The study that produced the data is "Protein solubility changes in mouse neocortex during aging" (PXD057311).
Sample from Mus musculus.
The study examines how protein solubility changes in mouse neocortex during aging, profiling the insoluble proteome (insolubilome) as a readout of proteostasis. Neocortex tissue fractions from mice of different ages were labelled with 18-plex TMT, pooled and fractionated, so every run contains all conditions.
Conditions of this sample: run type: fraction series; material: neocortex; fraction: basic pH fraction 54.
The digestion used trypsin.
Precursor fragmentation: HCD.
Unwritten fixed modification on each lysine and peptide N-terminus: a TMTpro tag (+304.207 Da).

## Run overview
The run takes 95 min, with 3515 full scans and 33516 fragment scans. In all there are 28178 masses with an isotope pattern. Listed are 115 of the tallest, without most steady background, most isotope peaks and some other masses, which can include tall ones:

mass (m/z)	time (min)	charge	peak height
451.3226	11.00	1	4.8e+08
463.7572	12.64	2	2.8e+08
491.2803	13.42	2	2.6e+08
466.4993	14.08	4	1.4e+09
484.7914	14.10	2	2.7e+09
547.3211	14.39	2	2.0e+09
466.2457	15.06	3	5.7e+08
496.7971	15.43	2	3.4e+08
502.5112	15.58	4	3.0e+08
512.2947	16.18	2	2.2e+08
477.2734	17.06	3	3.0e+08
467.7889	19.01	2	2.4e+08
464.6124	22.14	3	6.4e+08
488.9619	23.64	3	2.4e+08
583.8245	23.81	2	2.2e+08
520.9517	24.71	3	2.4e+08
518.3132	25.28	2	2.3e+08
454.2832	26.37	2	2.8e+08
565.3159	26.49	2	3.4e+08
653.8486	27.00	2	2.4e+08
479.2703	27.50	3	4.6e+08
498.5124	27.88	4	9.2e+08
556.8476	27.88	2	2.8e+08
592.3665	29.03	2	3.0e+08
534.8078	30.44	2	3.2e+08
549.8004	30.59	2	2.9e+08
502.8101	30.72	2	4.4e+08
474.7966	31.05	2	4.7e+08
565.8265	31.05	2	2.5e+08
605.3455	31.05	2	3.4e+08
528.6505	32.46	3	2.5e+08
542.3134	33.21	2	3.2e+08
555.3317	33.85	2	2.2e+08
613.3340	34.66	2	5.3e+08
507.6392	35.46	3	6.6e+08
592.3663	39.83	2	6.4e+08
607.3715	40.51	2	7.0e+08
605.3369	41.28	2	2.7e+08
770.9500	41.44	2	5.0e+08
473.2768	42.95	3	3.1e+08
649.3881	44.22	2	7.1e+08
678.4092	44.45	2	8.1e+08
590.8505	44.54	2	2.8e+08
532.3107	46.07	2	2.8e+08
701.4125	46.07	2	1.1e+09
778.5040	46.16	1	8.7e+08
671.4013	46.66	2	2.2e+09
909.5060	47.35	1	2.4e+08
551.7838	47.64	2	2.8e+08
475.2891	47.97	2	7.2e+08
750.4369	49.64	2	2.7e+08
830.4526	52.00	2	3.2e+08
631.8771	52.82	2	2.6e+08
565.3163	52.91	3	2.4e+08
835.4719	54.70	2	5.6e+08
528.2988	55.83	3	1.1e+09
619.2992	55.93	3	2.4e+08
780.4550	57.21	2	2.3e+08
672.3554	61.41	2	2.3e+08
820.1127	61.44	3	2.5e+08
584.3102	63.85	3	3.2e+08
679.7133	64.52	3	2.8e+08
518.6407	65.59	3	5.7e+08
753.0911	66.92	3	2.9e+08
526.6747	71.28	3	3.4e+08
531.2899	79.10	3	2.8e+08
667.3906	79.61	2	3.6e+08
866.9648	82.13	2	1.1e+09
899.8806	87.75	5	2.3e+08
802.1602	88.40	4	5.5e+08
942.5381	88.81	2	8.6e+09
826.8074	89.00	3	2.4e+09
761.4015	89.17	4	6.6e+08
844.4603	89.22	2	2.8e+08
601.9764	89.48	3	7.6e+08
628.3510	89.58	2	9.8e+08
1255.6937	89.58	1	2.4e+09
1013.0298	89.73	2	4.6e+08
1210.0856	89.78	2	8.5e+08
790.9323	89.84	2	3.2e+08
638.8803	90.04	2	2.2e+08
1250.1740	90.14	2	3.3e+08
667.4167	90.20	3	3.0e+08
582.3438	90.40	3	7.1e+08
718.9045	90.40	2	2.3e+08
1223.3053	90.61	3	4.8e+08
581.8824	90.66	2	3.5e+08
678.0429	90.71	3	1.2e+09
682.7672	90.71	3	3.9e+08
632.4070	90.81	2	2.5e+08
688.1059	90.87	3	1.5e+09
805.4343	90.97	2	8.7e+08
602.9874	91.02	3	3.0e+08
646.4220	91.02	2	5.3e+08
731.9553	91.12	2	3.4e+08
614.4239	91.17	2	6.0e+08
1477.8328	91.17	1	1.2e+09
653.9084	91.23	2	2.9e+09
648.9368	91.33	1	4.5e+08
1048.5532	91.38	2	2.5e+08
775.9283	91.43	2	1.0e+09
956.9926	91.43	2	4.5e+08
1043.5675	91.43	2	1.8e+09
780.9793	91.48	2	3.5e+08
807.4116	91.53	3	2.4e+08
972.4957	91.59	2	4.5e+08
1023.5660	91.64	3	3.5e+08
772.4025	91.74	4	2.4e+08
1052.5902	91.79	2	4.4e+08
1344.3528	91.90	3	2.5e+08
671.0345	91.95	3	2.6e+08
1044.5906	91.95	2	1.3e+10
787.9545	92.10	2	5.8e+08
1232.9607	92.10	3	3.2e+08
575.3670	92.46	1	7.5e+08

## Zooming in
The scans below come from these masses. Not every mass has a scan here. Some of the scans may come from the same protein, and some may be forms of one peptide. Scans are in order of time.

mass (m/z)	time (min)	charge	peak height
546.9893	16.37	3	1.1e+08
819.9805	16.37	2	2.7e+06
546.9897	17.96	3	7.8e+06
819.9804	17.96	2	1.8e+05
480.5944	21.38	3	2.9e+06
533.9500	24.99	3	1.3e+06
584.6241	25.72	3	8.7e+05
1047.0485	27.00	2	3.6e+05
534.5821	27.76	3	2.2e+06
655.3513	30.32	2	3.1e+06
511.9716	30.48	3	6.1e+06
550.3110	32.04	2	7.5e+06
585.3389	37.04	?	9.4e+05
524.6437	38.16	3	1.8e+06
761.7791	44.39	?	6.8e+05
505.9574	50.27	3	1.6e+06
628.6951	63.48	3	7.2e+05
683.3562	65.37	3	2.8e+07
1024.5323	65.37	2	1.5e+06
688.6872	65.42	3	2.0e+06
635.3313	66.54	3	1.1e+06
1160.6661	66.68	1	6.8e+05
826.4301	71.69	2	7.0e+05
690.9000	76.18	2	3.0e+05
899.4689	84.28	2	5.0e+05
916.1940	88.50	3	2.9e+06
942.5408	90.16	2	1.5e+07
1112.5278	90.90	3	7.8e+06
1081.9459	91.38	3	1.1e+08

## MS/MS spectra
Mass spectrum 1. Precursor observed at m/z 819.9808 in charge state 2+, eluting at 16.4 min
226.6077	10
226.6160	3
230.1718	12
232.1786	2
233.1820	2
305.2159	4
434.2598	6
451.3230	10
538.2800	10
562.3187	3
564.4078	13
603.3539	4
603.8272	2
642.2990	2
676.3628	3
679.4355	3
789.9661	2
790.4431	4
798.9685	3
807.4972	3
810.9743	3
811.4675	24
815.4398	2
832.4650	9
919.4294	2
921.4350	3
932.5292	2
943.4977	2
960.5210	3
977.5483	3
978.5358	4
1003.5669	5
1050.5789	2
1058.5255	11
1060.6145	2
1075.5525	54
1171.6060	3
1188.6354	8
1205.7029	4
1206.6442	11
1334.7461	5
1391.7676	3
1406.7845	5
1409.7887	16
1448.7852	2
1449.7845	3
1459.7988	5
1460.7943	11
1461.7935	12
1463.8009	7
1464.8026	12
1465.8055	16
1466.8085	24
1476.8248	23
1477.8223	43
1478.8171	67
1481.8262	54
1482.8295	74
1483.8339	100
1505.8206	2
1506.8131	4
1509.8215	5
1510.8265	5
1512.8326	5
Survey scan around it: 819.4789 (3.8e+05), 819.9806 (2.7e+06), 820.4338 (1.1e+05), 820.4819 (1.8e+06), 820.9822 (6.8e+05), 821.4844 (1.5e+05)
Peak annotations:
ion	m/z
y1 +K	451.3230
y2 +I	564.4078
y3 +D	679.4355
y4 +Q	807.4972
y7 +QNR	1205.7029
y7²⁺	603.3539
b1 +E	434.2598
b2 +Q	562.3187
b3 +N	676.3628
b4 +R	832.4650
b5 +Q	960.5210
b6 +D	1075.5525
b6²⁺	538.2800
b7 +I	1188.6354
y6-NH3	1060.6145
b4-NH3	815.4398
b5-NH3	943.4977
b6-NH3	1058.5255
b7-NH3	1171.6060
a5	932.5292
p-H2O²⁺	810.9743
p-NH3²⁺	811.4675
intact tag	305.2159
Top hit: EQNRQDIK - 99%
Source protein: Beta-adducin (Add2, Q9QYB8)

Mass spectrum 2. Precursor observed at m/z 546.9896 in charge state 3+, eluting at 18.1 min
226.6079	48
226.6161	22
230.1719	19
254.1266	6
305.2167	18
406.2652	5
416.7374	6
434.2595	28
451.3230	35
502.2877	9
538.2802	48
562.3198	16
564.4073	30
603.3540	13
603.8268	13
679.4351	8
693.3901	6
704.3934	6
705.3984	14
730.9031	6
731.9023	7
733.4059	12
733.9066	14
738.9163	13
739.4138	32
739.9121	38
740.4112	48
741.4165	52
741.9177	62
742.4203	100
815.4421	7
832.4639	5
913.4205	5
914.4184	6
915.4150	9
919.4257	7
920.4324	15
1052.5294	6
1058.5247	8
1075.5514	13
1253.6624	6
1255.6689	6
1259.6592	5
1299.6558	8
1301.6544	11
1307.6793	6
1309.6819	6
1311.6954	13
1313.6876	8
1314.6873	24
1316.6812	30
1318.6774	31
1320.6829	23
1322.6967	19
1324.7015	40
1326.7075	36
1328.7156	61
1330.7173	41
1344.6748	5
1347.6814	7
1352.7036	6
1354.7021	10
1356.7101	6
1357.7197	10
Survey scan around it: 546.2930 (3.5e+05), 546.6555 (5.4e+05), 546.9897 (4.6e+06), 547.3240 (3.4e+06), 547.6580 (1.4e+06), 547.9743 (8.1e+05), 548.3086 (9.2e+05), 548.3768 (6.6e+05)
The same neutral mass as scan 1, at another charge, but 2 min later. Recurring here: scan 1's b2, b4, b6, b6²⁺, y1, y2, y3 and y7²⁺.
Peak annotations:
ion	m/z
y1 +K	451.3230
y2 +I	564.4073
y3 +D	679.4351
y7²⁺	603.3540
b1 +E	434.2595
b2 +Q	562.3198
b4 +NR	832.4639
b4²⁺	416.7374
b6 +QD	1075.5514
b6²⁺	538.2802
b4-NH3	815.4421
b6-NH3	1058.5247
a1	406.2652
intact tag	305.2167
Top hit: EQNRQDIK - 99%
Source protein: Beta-adducin (Add2, Q9QYB8)

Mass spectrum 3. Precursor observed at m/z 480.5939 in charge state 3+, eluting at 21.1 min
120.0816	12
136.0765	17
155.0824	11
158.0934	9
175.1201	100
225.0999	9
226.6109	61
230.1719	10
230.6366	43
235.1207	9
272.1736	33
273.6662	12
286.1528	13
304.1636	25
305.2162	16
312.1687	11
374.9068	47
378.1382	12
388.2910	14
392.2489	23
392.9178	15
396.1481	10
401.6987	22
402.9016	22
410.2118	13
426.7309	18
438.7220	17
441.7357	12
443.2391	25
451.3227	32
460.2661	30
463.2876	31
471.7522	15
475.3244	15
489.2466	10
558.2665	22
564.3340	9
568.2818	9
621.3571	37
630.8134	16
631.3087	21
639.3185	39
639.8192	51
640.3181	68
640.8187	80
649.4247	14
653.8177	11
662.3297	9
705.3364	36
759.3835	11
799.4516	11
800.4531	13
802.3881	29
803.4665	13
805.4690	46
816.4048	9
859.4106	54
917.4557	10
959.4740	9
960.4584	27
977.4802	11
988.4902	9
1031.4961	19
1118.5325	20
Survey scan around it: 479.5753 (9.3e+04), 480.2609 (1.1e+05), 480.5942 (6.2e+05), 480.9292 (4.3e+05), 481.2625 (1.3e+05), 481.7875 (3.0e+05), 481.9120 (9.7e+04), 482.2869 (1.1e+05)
Peak annotations:
ion	m/z
y1 +R	175.1201
y2 +E	304.1636
y3 +R	460.2661
y3²⁺	230.6366
y6²⁺ +PFD	410.2118
y7²⁺ +G	438.7220
y8 +T	977.4802
y8²⁺	489.2466
b1 +S	392.2489
b2 +A	463.2876
b3 +T	564.3340
b4 +G	621.3571
y1-NH3	158.0934
y2-H2O	286.1528
y3-NH3	443.2391
y4-NH3	558.2665
y5-NH3	705.3364
y6-NH3	802.3881
y6-NH3²⁺	401.6987
y7-NH3	859.4106
y8-H2O	959.4740
y8-NH3	960.4584
y9-NH3	1031.4961
int. GP	155.0824
immonium F	120.0816
intact tag	305.2162
Top hit: SATGPFDRER - 99%
Source protein: Tropomodulin-3 (Tmod3, Q9JHJ0)

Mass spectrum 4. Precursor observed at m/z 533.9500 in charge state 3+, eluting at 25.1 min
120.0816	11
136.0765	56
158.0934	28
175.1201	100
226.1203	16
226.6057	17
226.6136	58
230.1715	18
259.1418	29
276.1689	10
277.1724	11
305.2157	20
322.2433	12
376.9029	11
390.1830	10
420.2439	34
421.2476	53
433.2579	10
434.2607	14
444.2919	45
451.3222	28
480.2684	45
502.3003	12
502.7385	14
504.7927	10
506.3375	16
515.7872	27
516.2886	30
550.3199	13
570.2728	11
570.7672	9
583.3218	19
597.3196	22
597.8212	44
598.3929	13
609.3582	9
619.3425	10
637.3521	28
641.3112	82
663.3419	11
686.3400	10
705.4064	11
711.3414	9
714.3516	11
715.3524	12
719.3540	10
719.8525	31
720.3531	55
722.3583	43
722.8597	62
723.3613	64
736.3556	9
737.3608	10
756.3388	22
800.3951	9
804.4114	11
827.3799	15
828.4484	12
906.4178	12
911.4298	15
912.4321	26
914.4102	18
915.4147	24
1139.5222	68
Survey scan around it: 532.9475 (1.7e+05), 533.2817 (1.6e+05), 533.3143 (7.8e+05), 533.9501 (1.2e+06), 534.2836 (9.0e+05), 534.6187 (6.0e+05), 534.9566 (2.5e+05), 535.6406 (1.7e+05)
Peak annotations:
ion	m/z
y1 +R	175.1201
y2 +T	276.1689
y4 +YM	570.2728
y5 +A	641.3112
y6 +D	756.3388
y7 +A	827.3799
y8 +S	914.4102
y10 +PQ	1139.5222
b6²⁺	480.2684
b7²⁺ +A	515.7872
b8²⁺ +Y	597.3196
y1-NH3	158.0934
y2-NH3	259.1418
y3-NH3	390.1830
immonium Y	136.0765
intact tag	305.2157
b7²⁺ M+1	516.2886
Top hit: RPQSADAYMTR - 99%
Source protein: WD repeat-containing protein 47 (Wdr47, Q8CGF6)

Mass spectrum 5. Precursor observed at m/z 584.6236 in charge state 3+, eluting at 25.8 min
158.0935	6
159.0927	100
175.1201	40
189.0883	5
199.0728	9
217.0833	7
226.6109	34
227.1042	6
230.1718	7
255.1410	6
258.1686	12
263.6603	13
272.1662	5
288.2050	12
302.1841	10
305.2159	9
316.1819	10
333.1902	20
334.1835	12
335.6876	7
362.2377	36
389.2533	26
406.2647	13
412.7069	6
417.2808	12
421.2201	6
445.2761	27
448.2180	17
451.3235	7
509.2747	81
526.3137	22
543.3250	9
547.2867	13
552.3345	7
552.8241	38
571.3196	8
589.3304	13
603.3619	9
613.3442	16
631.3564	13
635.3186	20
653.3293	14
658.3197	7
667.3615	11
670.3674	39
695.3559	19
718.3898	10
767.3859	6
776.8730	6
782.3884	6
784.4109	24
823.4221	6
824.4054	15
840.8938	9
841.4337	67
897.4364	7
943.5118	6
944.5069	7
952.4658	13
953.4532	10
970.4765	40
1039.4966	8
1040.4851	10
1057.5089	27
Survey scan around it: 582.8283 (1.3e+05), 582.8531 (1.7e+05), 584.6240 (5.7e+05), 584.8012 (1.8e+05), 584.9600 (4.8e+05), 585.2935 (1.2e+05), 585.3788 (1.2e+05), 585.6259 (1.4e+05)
Peak annotations:
ion	m/z
y1 +R	175.1201
y2 +I	288.2050
y3 +T	389.2533
y4 +H	526.3137
y4²⁺	263.6603
y5 +S	613.3442
y6 +G	670.3674
y6²⁺	335.6876
y7 +N	784.4109
y8 +G	841.4337
y8²⁺	421.2201
y9 +E	970.4765
y10 +S	1057.5089
b1 +G	362.2377
b2 +M[Oxidation]	509.2747
b3 +W	695.3559
b4 +S	782.3884
y1-NH3	158.0935
y7-NH3	767.3859
y8-H2O	823.4221
y8-NH3	824.4054
y8-NH3²⁺	412.7069
y9-H2O	952.4658
y9-NH3	953.4532
y10-H2O	1039.4966
y10-NH3	1040.4851
b2-CH4SO	445.2761
b3-CH4SO	631.3564
b4-CH4SO	718.3898
a3	667.3615
int. SE-CO	189.0883
int. SE-H2O	199.0728
int. SE	217.0833
immonium W	159.0927
intact tag	305.2159
Top hit: GM[Oxidation]WSEGNGSHTIR - 99%
Source protein: Staphylococcal nuclease domain-containing protein 1 (Snd1, Q78PY7)

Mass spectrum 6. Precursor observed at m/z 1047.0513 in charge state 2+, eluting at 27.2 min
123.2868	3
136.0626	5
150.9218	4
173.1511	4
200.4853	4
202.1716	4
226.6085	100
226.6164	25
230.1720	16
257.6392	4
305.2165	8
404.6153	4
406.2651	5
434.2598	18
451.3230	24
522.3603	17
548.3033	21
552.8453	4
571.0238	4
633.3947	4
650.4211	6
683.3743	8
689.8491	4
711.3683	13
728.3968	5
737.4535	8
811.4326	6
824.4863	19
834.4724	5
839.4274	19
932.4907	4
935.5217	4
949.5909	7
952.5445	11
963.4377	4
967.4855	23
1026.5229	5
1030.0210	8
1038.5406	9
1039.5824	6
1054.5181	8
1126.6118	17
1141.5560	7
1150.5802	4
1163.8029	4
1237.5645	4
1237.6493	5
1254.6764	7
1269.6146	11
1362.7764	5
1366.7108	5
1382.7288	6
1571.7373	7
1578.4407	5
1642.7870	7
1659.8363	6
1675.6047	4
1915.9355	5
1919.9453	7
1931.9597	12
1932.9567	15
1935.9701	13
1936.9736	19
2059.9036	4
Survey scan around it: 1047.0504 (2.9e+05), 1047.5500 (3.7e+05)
Peak annotations:
ion	m/z
y1 +K	451.3230
y2 +A	522.3603
y3 +Q	650.4211
y4 +S	737.4535
y5 +S	824.4863
y6 +Q	952.5445
y7 +S	1039.5824
y8 +S	1126.6118
y9 +Q	1254.6764
y10 +Q	1382.7288
y12 +NY	1659.8363
b1 +E	434.2598
b2 +N	548.3033
b3 +Y	711.3683
b4 +Q	839.4274
b5 +Q	967.4855
b6 +S	1054.5181
b7 +S	1141.5560
b8 +Q	1269.6146
b11 +SSQ	1571.7373
b12 +A	1642.7870
y3-NH3	633.3947
y6-NH3	935.5217
y9-NH3	1237.6493
a1	406.2651
a3	683.3743
a4	811.4326
a6	1026.5229
p-NH3²⁺	1038.5406
intact tag	305.2165
Top hit: ENYQQSSQSSQAK - 99%
Source protein: BBSome complex member BBS7 (Bbs7, Q8K2G4)

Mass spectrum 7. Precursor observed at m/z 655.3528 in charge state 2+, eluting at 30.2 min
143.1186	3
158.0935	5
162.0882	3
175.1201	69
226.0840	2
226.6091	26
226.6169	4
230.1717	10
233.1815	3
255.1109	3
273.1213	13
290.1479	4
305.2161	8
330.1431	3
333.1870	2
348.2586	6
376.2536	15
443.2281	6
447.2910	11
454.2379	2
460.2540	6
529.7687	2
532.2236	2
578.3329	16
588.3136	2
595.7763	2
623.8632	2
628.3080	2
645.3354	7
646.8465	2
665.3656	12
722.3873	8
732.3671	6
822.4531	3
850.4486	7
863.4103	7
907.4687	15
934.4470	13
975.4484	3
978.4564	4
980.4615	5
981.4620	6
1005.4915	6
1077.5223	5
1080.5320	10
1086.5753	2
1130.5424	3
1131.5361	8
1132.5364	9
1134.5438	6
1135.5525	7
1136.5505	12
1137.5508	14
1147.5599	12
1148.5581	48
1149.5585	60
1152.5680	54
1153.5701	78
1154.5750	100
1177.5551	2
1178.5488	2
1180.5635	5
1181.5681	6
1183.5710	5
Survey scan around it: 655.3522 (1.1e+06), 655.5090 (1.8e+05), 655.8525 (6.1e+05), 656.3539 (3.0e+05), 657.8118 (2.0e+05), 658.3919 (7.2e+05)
Peak annotations:
ion	m/z
y1 +R	175.1201
y2 +D	290.1479
y4 +GI	460.2540
y5 +Q	588.3136
y6 +G	645.3354
y7 +S	732.3671
y8 +M	863.4103
y9 +A	934.4470
b1 +A	376.2536
b2 +A	447.2910
b3 +M	578.3329
b4 +S	665.3656
b5 +G	722.3873
b6 +Q	850.4486
b7 +G	907.4687
y1-NH3	158.0935
y2-NH3	273.1213
y4-NH3	443.2281
y6-NH3	628.3080
a1	348.2586
a6	822.4531
int. SGQG	330.1431
intact tag	305.2161
Top hit: AAMSGQGIDR - 99%
Source protein: Palmitoyl thioesterase CPT1C (Cpt1c, Q8BGD5)

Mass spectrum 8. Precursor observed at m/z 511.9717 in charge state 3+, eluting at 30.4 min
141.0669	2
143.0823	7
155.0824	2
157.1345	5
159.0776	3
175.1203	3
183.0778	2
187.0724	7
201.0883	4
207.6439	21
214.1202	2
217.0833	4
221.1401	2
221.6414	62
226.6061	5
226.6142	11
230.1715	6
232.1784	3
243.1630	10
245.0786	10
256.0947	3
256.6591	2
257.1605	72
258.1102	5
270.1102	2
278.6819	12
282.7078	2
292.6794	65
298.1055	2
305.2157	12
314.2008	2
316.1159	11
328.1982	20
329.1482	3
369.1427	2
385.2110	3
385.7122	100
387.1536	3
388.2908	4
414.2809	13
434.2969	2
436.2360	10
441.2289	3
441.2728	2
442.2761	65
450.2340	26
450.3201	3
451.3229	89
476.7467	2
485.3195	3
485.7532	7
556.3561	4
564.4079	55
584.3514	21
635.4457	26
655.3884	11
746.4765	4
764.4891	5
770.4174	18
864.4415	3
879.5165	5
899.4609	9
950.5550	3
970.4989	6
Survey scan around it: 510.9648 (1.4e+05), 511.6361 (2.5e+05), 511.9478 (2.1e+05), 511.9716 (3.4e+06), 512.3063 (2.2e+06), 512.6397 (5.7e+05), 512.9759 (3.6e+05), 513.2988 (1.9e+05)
Peak annotations:
ion	m/z
y1 +K	451.3229
y2 +L	564.4079
y2²⁺	282.7078
y3 +A	635.4457
y4 +E	764.4891
y5 +D	879.5165
y6 +A	950.5550
b1 +H	442.2761
b1²⁺	221.6414
b2²⁺ +A	257.1605
b3 +A	584.3514
b3²⁺	292.6794
b4 +A	655.3884
b4²⁺	328.1982
b5 +D	770.4174
b5²⁺	385.7122
b6 +E	899.4609
b6²⁺	450.2340
b7 +A	970.4989
b7²⁺	485.7532
y1-NH3	434.2969
y4-H2O	746.4765
b6-H2O²⁺	441.2289
b7-H2O²⁺	476.7467
a1	414.2809
a2	485.3195
a3	556.3561
int. AA	143.0823
int. AD-CO	159.0776
int. EA-H2O	183.0778
int. AD	187.0724
int. EA	201.0883
int. AAA	214.1202
int. DE-CO	217.0833
int. DE	245.0786
int. AAD	258.1102
int. ADE-H2O	298.1055
int. ADE	316.1159
int. AAAD	329.1482
int. AADE	387.1536
intact tag	305.2157
Top hit: HAAADEALK - 99%
Source protein: NF-kappa-B-repressing factor (Nkrf, Q8BY02)

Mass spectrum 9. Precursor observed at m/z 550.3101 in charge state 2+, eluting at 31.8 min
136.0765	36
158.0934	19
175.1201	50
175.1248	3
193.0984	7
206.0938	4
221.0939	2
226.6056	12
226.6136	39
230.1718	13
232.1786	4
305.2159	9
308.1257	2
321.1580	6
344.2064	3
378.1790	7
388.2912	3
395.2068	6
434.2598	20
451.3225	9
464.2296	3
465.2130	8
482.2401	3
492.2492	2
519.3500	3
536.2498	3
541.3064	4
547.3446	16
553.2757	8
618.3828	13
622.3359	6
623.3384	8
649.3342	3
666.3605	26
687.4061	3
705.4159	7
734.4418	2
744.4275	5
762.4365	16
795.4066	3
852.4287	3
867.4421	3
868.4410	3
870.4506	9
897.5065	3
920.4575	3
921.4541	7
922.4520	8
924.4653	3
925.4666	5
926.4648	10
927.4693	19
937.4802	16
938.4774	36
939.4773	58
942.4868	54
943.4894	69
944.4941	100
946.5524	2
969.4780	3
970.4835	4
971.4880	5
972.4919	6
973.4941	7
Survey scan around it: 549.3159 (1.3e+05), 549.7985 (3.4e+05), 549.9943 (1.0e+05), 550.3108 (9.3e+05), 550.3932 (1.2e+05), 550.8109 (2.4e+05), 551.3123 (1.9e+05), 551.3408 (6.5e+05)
Peak annotations:
ion	m/z
y1 +R	175.1201
y3 +GY	395.2068
y4 +S	482.2401
y5 +A	553.2757
y6 +L	666.3605
b1 +E	434.2598
b2 +L	547.3446
b3 +A	618.3828
b4 +S	705.4159
b5 +G	762.4365
y1-NH3	158.0934
y2-NH3	321.1580
y3-NH3	378.1790
y4-H2O	464.2296
y4-NH3	465.2130
y5-NH3	536.2498
y6-NH3	649.3342
b4-H2O	687.4061
b5-H2O	744.4275
a2	519.3500
a5	734.4418
p-H2O²⁺	541.3064
int. SGY	308.1257
immonium Y	136.0765
intact tag	305.2159
Top hit: ELASGYR - 99%
Source protein: Carboxypeptidase D (Cpd, O89001)

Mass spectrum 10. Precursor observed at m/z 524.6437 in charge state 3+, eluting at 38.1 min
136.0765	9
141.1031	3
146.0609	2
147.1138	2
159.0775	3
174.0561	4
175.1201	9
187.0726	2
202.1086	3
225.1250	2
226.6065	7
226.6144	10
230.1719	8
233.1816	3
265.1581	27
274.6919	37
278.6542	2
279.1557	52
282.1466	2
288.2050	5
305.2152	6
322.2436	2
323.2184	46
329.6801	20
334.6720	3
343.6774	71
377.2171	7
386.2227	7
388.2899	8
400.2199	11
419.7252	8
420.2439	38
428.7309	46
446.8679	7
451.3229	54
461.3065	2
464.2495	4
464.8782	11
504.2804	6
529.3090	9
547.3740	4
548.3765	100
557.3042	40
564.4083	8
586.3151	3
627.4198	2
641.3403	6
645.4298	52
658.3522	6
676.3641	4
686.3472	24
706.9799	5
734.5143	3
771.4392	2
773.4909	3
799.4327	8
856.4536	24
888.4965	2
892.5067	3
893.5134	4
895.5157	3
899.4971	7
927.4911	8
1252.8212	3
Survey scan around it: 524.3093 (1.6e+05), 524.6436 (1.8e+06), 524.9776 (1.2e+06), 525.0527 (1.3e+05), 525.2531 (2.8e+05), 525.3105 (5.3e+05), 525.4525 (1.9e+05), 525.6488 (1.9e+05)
Peak annotations:
ion	m/z
y1 +K	451.3229
y2 +P	548.3765
y2²⁺	274.6919
y3 +P	645.4298
y3²⁺	323.2184
y5 +GA	773.4909
b1 +D	420.2439
b2 +H	557.3042
b2²⁺	279.1557
b3 +E	686.3472
b3²⁺	343.6774
b4 +L	799.4327
b4²⁺	400.2199
b5 +G	856.4536
b5²⁺	428.7309
b6 +A	927.4911
b6²⁺	464.2495
y3-H2O	627.4198
b3-H2O²⁺	334.6720
b5-H2O²⁺	419.7252
a2	529.3090
a3	658.3522
a4	771.4392
a6	899.4971
intact tag	305.2152
Top hit: DHELGAPPK - 99%
Source protein: Transcriptional adapter 3 (Tada3, Q8R0L9)

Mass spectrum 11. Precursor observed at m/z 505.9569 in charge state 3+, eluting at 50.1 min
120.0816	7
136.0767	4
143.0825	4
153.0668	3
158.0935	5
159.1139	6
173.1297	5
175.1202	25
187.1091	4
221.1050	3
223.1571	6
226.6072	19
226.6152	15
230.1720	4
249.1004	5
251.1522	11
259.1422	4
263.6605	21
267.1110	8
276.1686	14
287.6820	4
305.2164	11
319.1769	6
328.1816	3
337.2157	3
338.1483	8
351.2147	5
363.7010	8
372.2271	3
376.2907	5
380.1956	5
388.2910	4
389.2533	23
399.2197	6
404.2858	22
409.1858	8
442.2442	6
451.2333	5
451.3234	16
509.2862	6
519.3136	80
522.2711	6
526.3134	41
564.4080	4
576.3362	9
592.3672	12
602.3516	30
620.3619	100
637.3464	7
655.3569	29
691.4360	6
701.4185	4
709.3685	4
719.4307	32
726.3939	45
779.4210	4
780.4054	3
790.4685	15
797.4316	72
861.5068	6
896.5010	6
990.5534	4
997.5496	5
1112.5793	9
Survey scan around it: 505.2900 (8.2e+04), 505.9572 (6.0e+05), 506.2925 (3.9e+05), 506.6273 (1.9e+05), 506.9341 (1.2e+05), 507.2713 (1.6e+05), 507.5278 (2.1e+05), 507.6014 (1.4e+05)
Peak annotations:
ion	m/z
y1 +R	175.1202
y2 +T	276.1686
y3 +L	389.2533
y4 +H	526.3134
y4²⁺	263.6605
y5 +E	655.3569
y5²⁺	328.1816
y6 +A	726.3939
y6²⁺	363.7010
y7 +A	797.4316
y7²⁺	399.2197
y8 +V	896.5010
y9 +T	997.5496
y10 +D	1112.5793
b1 +V	404.2858
b2 +D	519.3136
b3 +T	620.3619
b4 +V	719.4307
b5 +A	790.4685
b6 +A	861.5068
b7 +E	990.5534
y1-NH3	158.0935
y2-NH3	259.1422
y3-NH3	372.2271
y4-NH3	509.2862
y5-H2O	637.3464
y5-H2O²⁺	319.1769
y6-NH3	709.3685
y7-H2O	779.4210
y7-NH3	780.4054
b3-H2O	602.3516
b4-H2O	701.4185
a1	376.2907
a3	592.3672
a4	691.4360
int. AA	143.0825
int. HL-CO	223.1571
int. EH-H2O	249.1004
int. HL	251.1522
int. EH	267.1110
int. AEH	338.1483
int. EHL	380.1956
int. AAEH	409.1858
int. AEHL	451.2333
intact tag	305.2164
Top hit: VDTVAAEHLTR - 99%
Source protein: Ephrin type-B receptor 4 (Ephb4, P54761)

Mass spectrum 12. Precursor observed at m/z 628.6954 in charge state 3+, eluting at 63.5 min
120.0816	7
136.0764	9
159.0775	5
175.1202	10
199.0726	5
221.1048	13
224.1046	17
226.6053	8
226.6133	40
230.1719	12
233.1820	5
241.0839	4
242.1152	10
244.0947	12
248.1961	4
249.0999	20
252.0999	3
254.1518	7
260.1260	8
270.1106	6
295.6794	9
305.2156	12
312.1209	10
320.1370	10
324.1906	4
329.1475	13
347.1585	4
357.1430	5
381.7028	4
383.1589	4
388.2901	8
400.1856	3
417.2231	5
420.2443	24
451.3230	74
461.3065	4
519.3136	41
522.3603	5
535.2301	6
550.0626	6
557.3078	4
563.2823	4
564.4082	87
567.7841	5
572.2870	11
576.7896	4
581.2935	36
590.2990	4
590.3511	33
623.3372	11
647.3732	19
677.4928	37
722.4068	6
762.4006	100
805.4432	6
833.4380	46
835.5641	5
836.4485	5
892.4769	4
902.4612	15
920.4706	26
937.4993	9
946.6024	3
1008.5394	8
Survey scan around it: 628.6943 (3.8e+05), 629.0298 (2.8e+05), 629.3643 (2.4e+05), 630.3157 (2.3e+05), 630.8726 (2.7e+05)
Peak annotations:
ion	m/z
y1 +K	451.3230
y2 +L	564.4082
y3 +L	677.4928
y5 +SA	835.5641
b1 +D	420.2443
b2 +V	519.3136
b3 +A	590.3511
b4 +G	647.3732
b5 +D	762.4006
b6 +A	833.4380
b7 +S	920.4706
y6-H2O	946.6024
b7-H2O	902.4612
a6	805.4432
a7	892.4769
int. AS	159.0775
int. AGD	244.0947
intact tag	305.2156
Top hit: DVAGDASESALLK - 99%
Source protein: Sodium/potassium-transporting ATPase subunit alpha-3 (Atp1a3, Q6PIC6)

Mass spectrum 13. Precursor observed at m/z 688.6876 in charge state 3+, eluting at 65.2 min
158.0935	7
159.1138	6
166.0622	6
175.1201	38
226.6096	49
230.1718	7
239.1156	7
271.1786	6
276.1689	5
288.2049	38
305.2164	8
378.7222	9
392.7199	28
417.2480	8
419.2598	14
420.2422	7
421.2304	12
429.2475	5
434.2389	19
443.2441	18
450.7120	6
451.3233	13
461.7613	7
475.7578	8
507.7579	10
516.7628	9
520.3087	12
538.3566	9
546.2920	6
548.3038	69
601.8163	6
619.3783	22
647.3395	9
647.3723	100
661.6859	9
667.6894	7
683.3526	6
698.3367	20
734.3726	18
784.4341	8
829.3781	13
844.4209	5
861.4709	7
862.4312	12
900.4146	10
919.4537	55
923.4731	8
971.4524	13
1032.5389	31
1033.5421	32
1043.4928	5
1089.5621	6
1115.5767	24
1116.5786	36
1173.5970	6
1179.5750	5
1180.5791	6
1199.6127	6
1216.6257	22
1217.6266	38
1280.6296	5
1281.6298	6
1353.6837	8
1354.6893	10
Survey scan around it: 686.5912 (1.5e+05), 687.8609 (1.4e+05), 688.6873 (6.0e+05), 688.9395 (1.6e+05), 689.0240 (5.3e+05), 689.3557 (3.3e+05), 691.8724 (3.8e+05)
Peak annotations:
ion	m/z
y1 +R	175.1201
y2 +I	288.2049
y3 +E	417.2480
y4 +E	546.2920
y5 +T	647.3395
y6 +S	734.3726
y7 +Q	862.4312
y8 +G	919.4537
y9 +L	1032.5389
y10 +M[Oxidation]	1179.5750
y11 +T	1280.6296
b1 +N	419.2598
b2 +E	548.3038
b3 +V	647.3723
b4 +H	784.4341
b4²⁺	392.7199
b5²⁺ +T	443.2441
b6²⁺ +M[Oxidation]	516.7628
b8²⁺ +LG	601.8163
y1-NH3	158.0935
y2-NH3	271.1786
y7-H2O	844.4209
y10-CH4SO	1115.5767
y11-CH4SO	1216.6257
y12-CH4SO	1353.6837
b5-H2O²⁺	434.2389
b6-H2O²⁺	507.7579
a2	520.3087
a3	619.3783
int. HT	239.1156
intact tag	305.2164
y9 M+1	1033.5421
y10 M+1	1180.5791
y11 M+1	1281.6298
y12-CH4SO M+1	1354.6893
Top hit: NEVHTM[Oxidation]LGQSTEEIR - 99%
Source protein: Apolipoprotein E (Apoe, P08226)

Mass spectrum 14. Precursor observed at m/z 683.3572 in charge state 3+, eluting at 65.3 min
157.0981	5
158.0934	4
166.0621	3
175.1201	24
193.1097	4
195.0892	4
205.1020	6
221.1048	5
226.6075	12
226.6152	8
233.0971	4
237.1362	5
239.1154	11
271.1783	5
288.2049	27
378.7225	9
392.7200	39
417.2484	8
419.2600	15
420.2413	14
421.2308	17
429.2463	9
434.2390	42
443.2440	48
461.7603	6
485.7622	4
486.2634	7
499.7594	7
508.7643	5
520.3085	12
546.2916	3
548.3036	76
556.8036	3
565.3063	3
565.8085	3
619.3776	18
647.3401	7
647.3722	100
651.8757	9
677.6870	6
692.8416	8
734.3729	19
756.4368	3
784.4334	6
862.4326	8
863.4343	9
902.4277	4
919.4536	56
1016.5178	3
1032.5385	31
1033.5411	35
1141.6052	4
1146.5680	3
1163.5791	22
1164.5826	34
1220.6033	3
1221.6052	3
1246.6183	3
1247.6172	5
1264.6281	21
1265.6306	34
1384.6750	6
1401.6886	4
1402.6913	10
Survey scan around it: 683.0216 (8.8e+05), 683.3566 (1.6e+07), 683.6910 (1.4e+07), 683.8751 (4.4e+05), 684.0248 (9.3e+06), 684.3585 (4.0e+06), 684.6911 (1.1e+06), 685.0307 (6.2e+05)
Compared with scan 13, this peptide measures about 15.99 Da lighter. Recurring here: that scan's y2, y3, y4, y5, y6, y7, y8 and y9. Shifted by that mass, divided by the ion's charge: scan 13's b6²⁺ to 508.7643, y10 to 1163.5791, y11 to 1264.6281.
Peak annotations:
ion	m/z
y1 +R	175.1201
y2 +I	288.2049
y3 +E	417.2484
y4 +E	546.2916
y5 +T	647.3401
y6 +S	734.3729
y7 +Q	862.4326
y8 +G	919.4536
y9 +L	1032.5385
y10 +M	1163.5791
y11 +T	1264.6281
y12 +H	1401.6886
b1 +N	419.2600
b2 +E	548.3036
b3 +V	647.3722
b4 +H	784.4334
b4²⁺	392.7200
b5²⁺ +T	443.2440
b6 +M	1016.5178
b6²⁺	508.7643
b7²⁺ +L	565.3063
y1-NH3	158.0934
y2-NH3	271.1783
y8-NH3	902.4277
y11-H2O	1246.6183
b5-H2O²⁺	434.2390
b6-H2O²⁺	499.7594
a2	520.3085
a3	619.3776
a4	756.4368
p-NH3³⁺	677.6870
int. TM-CO	205.1020
int. HT-H2O	221.1048
int. TM	233.0971
int. VH	237.1362
int. HT	239.1154
b7²⁺ M+1	565.8085
y7 M+1	863.4343
y9 M+1	1033.5411
y11-H2O M+1	1247.6172
Top hit: NEVHTMLGQSTEEIR - 99%
Source protein: Apolipoprotein E (Apoe, P08226)

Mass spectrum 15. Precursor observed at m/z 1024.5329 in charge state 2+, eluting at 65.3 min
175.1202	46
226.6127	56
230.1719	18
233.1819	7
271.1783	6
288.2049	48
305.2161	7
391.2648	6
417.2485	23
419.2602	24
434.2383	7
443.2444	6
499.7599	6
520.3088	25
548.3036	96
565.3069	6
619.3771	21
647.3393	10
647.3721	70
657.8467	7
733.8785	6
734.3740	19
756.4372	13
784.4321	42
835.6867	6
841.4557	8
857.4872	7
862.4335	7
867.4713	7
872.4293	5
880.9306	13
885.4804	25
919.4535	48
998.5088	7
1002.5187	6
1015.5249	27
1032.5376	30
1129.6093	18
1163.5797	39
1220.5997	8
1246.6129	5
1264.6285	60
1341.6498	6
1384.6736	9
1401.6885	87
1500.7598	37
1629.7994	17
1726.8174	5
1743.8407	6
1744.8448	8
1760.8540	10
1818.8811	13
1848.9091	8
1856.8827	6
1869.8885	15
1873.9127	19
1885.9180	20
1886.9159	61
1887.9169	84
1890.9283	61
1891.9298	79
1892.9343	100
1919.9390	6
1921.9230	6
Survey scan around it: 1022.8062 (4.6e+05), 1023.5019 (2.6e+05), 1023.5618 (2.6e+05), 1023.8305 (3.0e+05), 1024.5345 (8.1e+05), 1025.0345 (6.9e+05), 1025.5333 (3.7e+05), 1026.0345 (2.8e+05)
The same neutral mass as scan 14, in a different charge state and at about the same time. Shared peaks include scan 14's y5, y6, y7, y8, y9, y10, y11 and y12.
Peak annotations:
ion	m/z
y1 +R	175.1202
y2 +I	288.2049
y3 +E	417.2485
y5 +TE	647.3393
y6 +S	734.3740
y7 +Q	862.4335
y8 +G	919.4535
y9 +L	1032.5376
y10 +M	1163.5797
y11 +T	1264.6285
y12 +H	1401.6885
y13 +V	1500.7598
y14 +E	1629.7994
b1 +N	419.2602
b2 +E	548.3036
b3 +V	647.3721
b4 +H	784.4321
b5 +T	885.4804
b7 +ML	1129.6093
b7²⁺	565.3069
b9²⁺ +GQ	657.8467
b13	1760.8540
b13²⁺	880.9306
y2-NH3	271.1783
y11-H2O	1246.6129
b5-H2O	867.4713
b6-H2O	998.5088
b13-NH3	1743.8407
a1	391.2648
a2	520.3088
a3	619.3771
a4	756.4372
a5	857.4872
p-H2O²⁺	1015.5249
intact tag	305.2161
b13-NH3 M+1	1744.8448
Top hit: NEVHTMLGQSTEEIR - 99%
Source protein: Apolipoprotein E (Apoe, P08226)

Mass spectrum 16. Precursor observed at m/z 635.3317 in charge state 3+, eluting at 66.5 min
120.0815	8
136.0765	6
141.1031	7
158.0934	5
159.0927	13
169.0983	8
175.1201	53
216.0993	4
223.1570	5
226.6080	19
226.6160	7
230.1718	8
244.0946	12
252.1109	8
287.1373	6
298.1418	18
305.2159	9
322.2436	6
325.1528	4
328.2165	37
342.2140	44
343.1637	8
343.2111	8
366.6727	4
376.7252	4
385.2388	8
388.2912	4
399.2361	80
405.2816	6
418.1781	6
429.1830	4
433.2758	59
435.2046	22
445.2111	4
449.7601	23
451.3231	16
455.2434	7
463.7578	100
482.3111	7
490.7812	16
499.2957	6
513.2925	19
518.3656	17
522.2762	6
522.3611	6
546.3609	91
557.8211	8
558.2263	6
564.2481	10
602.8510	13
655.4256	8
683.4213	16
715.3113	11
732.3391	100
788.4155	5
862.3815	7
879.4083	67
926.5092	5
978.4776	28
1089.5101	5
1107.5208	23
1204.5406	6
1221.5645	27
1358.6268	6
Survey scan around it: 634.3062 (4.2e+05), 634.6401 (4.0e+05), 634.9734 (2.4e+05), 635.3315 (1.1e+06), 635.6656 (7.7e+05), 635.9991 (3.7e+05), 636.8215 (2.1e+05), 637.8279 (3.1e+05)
Peak annotations:
ion	m/z
y1 +R	175.1201
y3 +ME	435.2046
y4 +E	564.2481
y6 +PA	732.3391
y6²⁺	366.6727
y7 +F	879.4083
y8 +V	978.4776
y9 +E	1107.5208
y10 +N	1221.5645
y11 +H	1358.6268
b1 +Q	433.2758
b2 +L	546.3609
b3 +H	683.4213
b3²⁺	342.2140
b4²⁺ +N	399.2361
b5 +E	926.5092
b5²⁺	463.7578
b6²⁺ +V	513.2925
y1-NH3	158.0934
y2-NH3	287.1373
y3-NH3	418.1781
y6-NH3	715.3113
y7-NH3	862.3815
y9-H2O	1089.5101
y10-NH3	1204.5406
b5-NH3²⁺	455.2434
a1	405.2816
a2	518.3656
a3	655.4256
int. PA-CO	141.1031
int. PA	169.0983
int. NE-CO	216.0993
int. NE	244.0946
int. HN	252.1109
int. PAE	298.1418
int. NEV-H2O	325.1528
int. NEV	343.1637
int. PAEM	429.1830
int. FPAE	445.2111
int. PAEME	558.2263
immonium F	120.0815
intact tag	305.2159
Top hit: QLHNEVFPAEMER - 99%
Source protein: UPF0606 protein KIAA1549 (Kiaa1549, Q68FD9)

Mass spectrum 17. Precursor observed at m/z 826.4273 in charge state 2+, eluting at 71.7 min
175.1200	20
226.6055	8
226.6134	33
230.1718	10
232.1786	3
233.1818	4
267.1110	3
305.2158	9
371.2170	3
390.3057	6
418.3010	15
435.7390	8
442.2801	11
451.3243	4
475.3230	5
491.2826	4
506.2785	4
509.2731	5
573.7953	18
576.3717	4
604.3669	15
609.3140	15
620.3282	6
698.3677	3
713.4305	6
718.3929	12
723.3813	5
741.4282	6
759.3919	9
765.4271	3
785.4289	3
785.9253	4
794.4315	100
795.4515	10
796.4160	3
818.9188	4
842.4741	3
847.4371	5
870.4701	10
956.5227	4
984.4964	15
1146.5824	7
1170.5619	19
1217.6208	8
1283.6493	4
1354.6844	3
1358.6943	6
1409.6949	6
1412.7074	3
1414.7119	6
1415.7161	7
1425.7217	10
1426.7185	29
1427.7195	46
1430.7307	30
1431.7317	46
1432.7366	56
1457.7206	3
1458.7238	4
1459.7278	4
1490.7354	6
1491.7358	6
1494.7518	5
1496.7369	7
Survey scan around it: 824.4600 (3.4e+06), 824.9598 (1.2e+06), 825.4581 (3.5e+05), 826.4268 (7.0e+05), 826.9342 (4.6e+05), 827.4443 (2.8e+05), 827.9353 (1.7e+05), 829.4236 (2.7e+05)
Peak annotations:
ion	m/z
y1 +R	175.1200
y4 +ALM[Oxidation]	506.2785
b1 +L	418.3010
b2 +G	475.3230
b3 +E	604.3669
b4 +H	741.4282
b5 +E	870.4701
b5²⁺	435.7390
b6²⁺ +F	509.2731
b7 +E	1146.5824
b7²⁺	573.7953
b8 +A	1217.6208
b8²⁺	609.3140
y4-CH4SO	442.2801
y6-CH4SO	718.3929
y7-CH4SO	847.4371
y8-CH4SO	984.4964
y10-CH4SO	1170.5619
b10-H2O	1459.7278
a1	390.3057
a3	576.3717
a4	713.4305
a5	842.4741
p-CH4SO²⁺	794.4315
intact tag	305.2158
Top hit: LGEHEFEALM[Oxidation]R - 90%
Source protein: Beta-adducin (Add2, Q9QYB8)

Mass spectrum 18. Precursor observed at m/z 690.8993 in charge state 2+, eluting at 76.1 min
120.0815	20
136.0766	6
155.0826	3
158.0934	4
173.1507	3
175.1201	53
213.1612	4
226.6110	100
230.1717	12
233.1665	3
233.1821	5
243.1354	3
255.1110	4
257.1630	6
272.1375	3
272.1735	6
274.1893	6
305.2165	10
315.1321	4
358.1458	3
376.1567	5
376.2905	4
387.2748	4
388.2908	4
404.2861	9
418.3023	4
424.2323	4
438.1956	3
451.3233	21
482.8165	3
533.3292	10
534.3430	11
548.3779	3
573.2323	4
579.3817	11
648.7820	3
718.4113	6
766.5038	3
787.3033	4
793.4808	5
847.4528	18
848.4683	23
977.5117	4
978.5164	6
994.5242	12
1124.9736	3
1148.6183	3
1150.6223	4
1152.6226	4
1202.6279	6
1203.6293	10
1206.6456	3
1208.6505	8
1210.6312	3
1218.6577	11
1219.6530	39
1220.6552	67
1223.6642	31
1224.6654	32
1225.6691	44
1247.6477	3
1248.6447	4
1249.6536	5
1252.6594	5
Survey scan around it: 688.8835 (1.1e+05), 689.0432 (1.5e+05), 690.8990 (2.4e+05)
Peak annotations:
ion	m/z
y1 +R	175.1201
y2 +V	274.1893
y3 +I	387.2748
y4 +F	534.3430
y7 +GQE	848.4683
y8 +E	977.5117
b1 +V	404.2861
b2 +E	533.3292
b4 +GQ	718.4113
b5 +E	847.4528
b6 +F	994.5242
y1-NH3	158.0934
y2-NH3	257.1630
a1	376.2905
int. EGQ	315.1321
immonium F	120.0815
intact tag	305.2165
Top hit: VEGQEFIVR - 99%
Source protein: Unconventional myosin-X (Myo10, F8VQB6)

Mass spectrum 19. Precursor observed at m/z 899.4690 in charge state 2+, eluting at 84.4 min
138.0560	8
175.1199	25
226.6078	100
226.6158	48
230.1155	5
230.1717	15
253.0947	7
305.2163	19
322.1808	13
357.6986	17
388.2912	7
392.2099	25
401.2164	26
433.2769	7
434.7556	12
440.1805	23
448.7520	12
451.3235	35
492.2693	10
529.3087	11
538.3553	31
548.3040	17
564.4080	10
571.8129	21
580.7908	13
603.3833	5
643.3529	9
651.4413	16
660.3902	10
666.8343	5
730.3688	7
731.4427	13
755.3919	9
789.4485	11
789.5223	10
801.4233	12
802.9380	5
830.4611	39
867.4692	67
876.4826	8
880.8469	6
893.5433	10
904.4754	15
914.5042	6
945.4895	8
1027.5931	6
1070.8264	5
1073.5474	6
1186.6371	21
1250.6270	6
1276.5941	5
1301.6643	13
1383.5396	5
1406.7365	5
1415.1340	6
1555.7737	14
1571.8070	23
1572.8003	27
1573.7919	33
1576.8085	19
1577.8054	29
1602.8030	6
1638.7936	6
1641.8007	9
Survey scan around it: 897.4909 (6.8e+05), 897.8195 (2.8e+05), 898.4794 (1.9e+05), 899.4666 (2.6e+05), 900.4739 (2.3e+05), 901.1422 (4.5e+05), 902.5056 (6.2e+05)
Peak annotations:
ion	m/z
y1 +R	175.1199
y5	660.3902
y10	1250.6270
b1 +Q	433.2769
b2 +D	548.3040
b4 +LQ	789.4485
b5 +D	904.4754
y7-CH4SO	830.4611
y8-CH4SO	945.4895
y9-CH4SO	1073.5474
y10-CH4SO	1186.6371
y11-CH4SO	1301.6643
a5	876.4826
p-CH4SO²⁺	867.4692
intact tag	305.2163
Top hit: QDLQDM[Oxidation]SQMILR - 85%; else something unlisted - 15%
Source protein: Protein-arginine deiminase type-2 (Padi2, Q08642)

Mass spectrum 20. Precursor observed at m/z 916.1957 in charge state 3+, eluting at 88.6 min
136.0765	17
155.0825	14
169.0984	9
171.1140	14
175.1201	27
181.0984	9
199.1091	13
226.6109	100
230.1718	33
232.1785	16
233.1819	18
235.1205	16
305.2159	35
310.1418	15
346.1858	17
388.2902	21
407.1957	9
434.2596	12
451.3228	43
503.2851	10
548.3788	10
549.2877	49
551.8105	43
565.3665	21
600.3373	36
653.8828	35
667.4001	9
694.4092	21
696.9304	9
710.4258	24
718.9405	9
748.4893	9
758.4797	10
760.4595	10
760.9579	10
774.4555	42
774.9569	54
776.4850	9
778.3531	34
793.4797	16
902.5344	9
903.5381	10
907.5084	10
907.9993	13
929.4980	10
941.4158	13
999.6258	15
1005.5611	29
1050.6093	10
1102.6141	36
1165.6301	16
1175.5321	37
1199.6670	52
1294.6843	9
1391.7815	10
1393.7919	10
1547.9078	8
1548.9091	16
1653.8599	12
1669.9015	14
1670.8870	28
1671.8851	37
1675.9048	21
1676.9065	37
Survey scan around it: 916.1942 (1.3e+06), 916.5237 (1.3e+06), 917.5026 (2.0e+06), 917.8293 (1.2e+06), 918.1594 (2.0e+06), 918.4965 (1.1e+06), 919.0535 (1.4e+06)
Peak annotations:
ion	m/z
y1 +K	451.3228
y2 +N	565.3665
y3 +E	694.4092
y4 +V	793.4797
y6 +PD	1005.5611
y6²⁺	503.2851
y7 +P	1102.6141
y7²⁺	551.8105
y8 +P	1199.6670
y8²⁺	600.3373
b1 +E	434.2596
b2 +D	549.2877
b6²⁺	653.8828
b7²⁺ +L	710.4258
b8 +Q	1547.9078
b8²⁺	774.4555
int. PPD	310.1418
int. PPPD	407.1957
int. PKVE	758.4797
int. PKVELQ	999.6258
intact tag	305.2159
b8²⁺ M+1	774.9569
Top hit: EDPKVELQPPPDVENK - 99%
Source protein: MAP7 domain-containing protein 2 (Map7d2, A2AG50)

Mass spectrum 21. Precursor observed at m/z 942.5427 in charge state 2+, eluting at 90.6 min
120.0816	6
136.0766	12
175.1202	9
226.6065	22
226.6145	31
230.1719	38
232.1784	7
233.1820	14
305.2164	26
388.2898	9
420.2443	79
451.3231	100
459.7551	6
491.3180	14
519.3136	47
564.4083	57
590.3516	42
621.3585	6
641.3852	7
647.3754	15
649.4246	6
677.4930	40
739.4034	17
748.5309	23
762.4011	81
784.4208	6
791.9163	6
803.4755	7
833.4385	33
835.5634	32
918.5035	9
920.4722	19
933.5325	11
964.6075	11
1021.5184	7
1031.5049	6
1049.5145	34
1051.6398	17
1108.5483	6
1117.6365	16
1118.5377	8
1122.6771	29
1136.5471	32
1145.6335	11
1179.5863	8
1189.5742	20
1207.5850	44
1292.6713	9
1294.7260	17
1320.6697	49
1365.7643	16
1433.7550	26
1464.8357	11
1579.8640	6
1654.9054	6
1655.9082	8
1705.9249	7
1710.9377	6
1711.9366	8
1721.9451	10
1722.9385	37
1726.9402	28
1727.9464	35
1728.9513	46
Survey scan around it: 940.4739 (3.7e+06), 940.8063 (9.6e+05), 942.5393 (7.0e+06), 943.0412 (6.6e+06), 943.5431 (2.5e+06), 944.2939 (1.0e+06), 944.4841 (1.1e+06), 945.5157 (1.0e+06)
The same neutral mass as scan 12, at another charge, but 27 min later. The peaks in common include that scan's b4, b5, b6, b7, y1, y2, y3 and y5.
Peak annotations:
ion	m/z
y1 +K	451.3231
y2 +L	564.4083
y3 +L	677.4930
y4 +A	748.5309
y5 +S	835.5634
y6 +E	964.6075
y7 +S	1051.6398
y8 +A	1122.6771
y10 +GD	1294.7260
y11 +A	1365.7643
y12 +V	1464.8357
b1 +D	420.2443
b2 +V	519.3136
b3 +A	590.3516
b4 +G	647.3754
b5 +D	762.4011
b6 +A	833.4385
b7 +S	920.4722
b8 +E	1049.5145
b9 +S	1136.5471
b10 +A	1207.5850
b11 +L	1320.6697
b12 +L	1433.7550
b8-H2O	1031.5049
b9-H2O	1118.5377
b10-H2O	1189.5742
a2	491.3180
a8	1021.5184
a9	1108.5483
a10	1179.5863
a11	1292.6713
p-H2O²⁺	933.5325
intact tag	305.2164
Top hit: DVAGDASESALLK - 99%
Source protein: Sodium/potassium-transporting ATPase subunit alpha-3 (Atp1a3, Q6PIC6)

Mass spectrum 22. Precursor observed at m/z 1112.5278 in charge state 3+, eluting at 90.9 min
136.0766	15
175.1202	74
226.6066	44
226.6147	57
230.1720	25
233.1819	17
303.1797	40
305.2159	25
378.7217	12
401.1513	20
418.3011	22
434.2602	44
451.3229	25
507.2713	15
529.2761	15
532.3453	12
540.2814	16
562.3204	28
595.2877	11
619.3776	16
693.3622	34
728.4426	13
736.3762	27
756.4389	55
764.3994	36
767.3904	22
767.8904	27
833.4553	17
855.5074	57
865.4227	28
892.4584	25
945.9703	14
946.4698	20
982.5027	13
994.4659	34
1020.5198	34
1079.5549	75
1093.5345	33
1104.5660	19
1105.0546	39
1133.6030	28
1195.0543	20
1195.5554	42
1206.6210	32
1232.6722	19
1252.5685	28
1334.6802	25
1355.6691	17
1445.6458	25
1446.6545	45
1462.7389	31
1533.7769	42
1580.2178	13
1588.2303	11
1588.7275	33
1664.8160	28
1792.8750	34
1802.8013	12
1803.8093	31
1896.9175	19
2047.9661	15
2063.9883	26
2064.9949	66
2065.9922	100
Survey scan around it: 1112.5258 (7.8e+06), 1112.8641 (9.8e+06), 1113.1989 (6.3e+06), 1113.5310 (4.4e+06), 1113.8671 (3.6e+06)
Peak annotations:
ion	m/z
y1 +R	175.1202
y2 +Q	303.1797
y4 +YE	595.2877
y9	1195.5554
y11 +SY	1445.6458
y14 +LED	1802.8013
b1 +L	418.3011
b2 +N	532.3453
b4 +WD	833.4553
b10	1533.7769
b10²⁺	767.3904
b13²⁺ +LED	945.9703
immonium Y	136.0766
intact tag	305.2159
b10²⁺ M+1	767.8904
b13²⁺ M+1	946.4698
Top hit: LNWDDRTVNDLEDSYGQQWTYEQR - 90%
Source protein: Sodium/potassium-transporting ATPase subunit alpha-3 (Atp1a3, Q6PIC6)

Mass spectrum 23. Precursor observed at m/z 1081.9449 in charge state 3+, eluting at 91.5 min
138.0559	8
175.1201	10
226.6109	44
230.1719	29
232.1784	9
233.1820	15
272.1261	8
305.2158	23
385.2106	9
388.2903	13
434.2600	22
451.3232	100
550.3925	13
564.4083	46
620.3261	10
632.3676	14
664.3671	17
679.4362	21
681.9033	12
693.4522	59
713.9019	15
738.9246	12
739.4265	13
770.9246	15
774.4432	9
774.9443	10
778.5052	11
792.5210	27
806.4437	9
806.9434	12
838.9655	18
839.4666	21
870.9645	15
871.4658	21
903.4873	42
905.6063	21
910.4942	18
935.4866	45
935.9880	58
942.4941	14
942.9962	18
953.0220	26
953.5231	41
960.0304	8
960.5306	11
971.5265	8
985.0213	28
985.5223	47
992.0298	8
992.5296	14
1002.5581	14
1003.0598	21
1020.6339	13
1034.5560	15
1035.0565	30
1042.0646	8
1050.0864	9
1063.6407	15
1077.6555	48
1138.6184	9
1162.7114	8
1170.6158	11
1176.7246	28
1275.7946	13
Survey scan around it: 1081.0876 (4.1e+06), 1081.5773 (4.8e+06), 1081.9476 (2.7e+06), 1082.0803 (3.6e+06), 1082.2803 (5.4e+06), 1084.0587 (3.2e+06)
Peak annotations:
ion	m/z
y1 +K	451.3232
y2 +I	564.4083
y3 +E	693.4522
y4 +V	792.5210
y5 +L	905.6063
y6 +D	1020.6339
y7 +G	1077.6555
y8 +V	1176.7246
y9 +V	1275.7946
b1 +E	434.2600
b3 +GE	620.3261
b6²⁺ +KM[Oxidation]Q	664.3671
b7²⁺ +V	713.9019
b8²⁺ +N	770.9246
b9²⁺ +A	806.4437
b10²⁺ +E	870.9645
b11²⁺ +E	935.4866
b12²⁺ +V	985.0213
b13²⁺ +V	1034.5560
int. VGD	272.1261
int. VGDL	385.2106
intact tag	305.2158
b9²⁺ M+1	806.9434
b10²⁺ M+1	871.4658
b11²⁺ M+1	935.9880
b12²⁺ M+1	985.5223
b13²⁺ M+1	1035.0565
Top hit: EGEKM[Oxidation]QVNAEEVVVGDLVEIK - 99%
Source protein: Sodium/potassium-transporting ATPase subunit alpha-3 (Atp1a3, Q6PIC6)

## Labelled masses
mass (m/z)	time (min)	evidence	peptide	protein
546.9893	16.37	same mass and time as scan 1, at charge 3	EQNRQDIK	Add2
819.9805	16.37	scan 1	EQNRQDIK	Add2
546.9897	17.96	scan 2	EQNRQDIK	Add2
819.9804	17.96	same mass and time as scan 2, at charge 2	EQNRQDIK	Add2
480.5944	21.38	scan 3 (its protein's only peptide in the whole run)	SATGPFDRER	Tmod3 (rests on one peptide)
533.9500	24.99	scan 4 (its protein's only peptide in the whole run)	RPQSADAYMTR	Wdr47 (rests on one peptide)
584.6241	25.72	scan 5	GM[Oxidation]WSEGNGSHTIR	Snd1
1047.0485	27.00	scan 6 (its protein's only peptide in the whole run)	ENYQQSSQSSQAK	Bbs7 (rests on one peptide)
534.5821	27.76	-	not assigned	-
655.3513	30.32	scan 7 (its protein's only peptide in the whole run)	AAMSGQGIDR	Cpt1c (rests on one peptide)
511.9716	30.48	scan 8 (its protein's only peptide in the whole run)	HAAADEALK	Nkrf (rests on one peptide)
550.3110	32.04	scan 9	ELASGYR	Cpd
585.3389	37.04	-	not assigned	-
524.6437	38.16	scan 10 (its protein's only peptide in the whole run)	DHELGAPPK	Tada3 (rests on one peptide)
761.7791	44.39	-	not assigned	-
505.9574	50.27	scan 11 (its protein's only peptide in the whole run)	VDTVAAEHLTR	Ephb4 (rests on one peptide)
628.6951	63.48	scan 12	DVAGDASESALLK	Atp1a3
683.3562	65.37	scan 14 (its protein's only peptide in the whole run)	NEVHTMLGQSTEEIR	Apoe (rests on one peptide)
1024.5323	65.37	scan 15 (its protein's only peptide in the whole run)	NEVHTMLGQSTEEIR	Apoe (rests on one peptide)
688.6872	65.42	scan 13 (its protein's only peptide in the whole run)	NEVHTM[Oxidation]LGQSTEEIR	Apoe (rests on one peptide)
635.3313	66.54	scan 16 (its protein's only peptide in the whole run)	QLHNEVFPAEMER	Kiaa1549 (rests on one peptide)
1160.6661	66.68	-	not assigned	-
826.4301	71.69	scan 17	LGEHEFEALM[Oxidation]R	Add2
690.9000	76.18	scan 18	VEGQEFIVR	Myo10
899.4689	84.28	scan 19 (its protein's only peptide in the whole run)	QDLQDM[Oxidation]SQMILR	Padi2 (rests on one peptide)
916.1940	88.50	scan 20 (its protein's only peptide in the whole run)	EDPKVELQPPPDVENK	Map7d2 (rests on one peptide)
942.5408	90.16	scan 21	DVAGDASESALLK	Atp1a3
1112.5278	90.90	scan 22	LNWDDRTVNDLEDSYGQQWTYEQR	Atp1a3
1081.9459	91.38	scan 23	EGEKM[Oxidation]QVNAEEVVVGDLVEIK	Atp1a3

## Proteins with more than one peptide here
- Scans 1, 2 and 17: 2 peptides of Beta-adducin (Add2, Q9QYB8). These scans cover residues 360-370 and 504-511 of its 725 residues.
- Scans 12, 21, 22 and 23: 3 peptides of Sodium/potassium-transporting ATPase subunit alpha-3 (Atp1a3, Q6PIC6). These scans cover residues 164-184, 436-448 and 878-901 of its 1013 residues.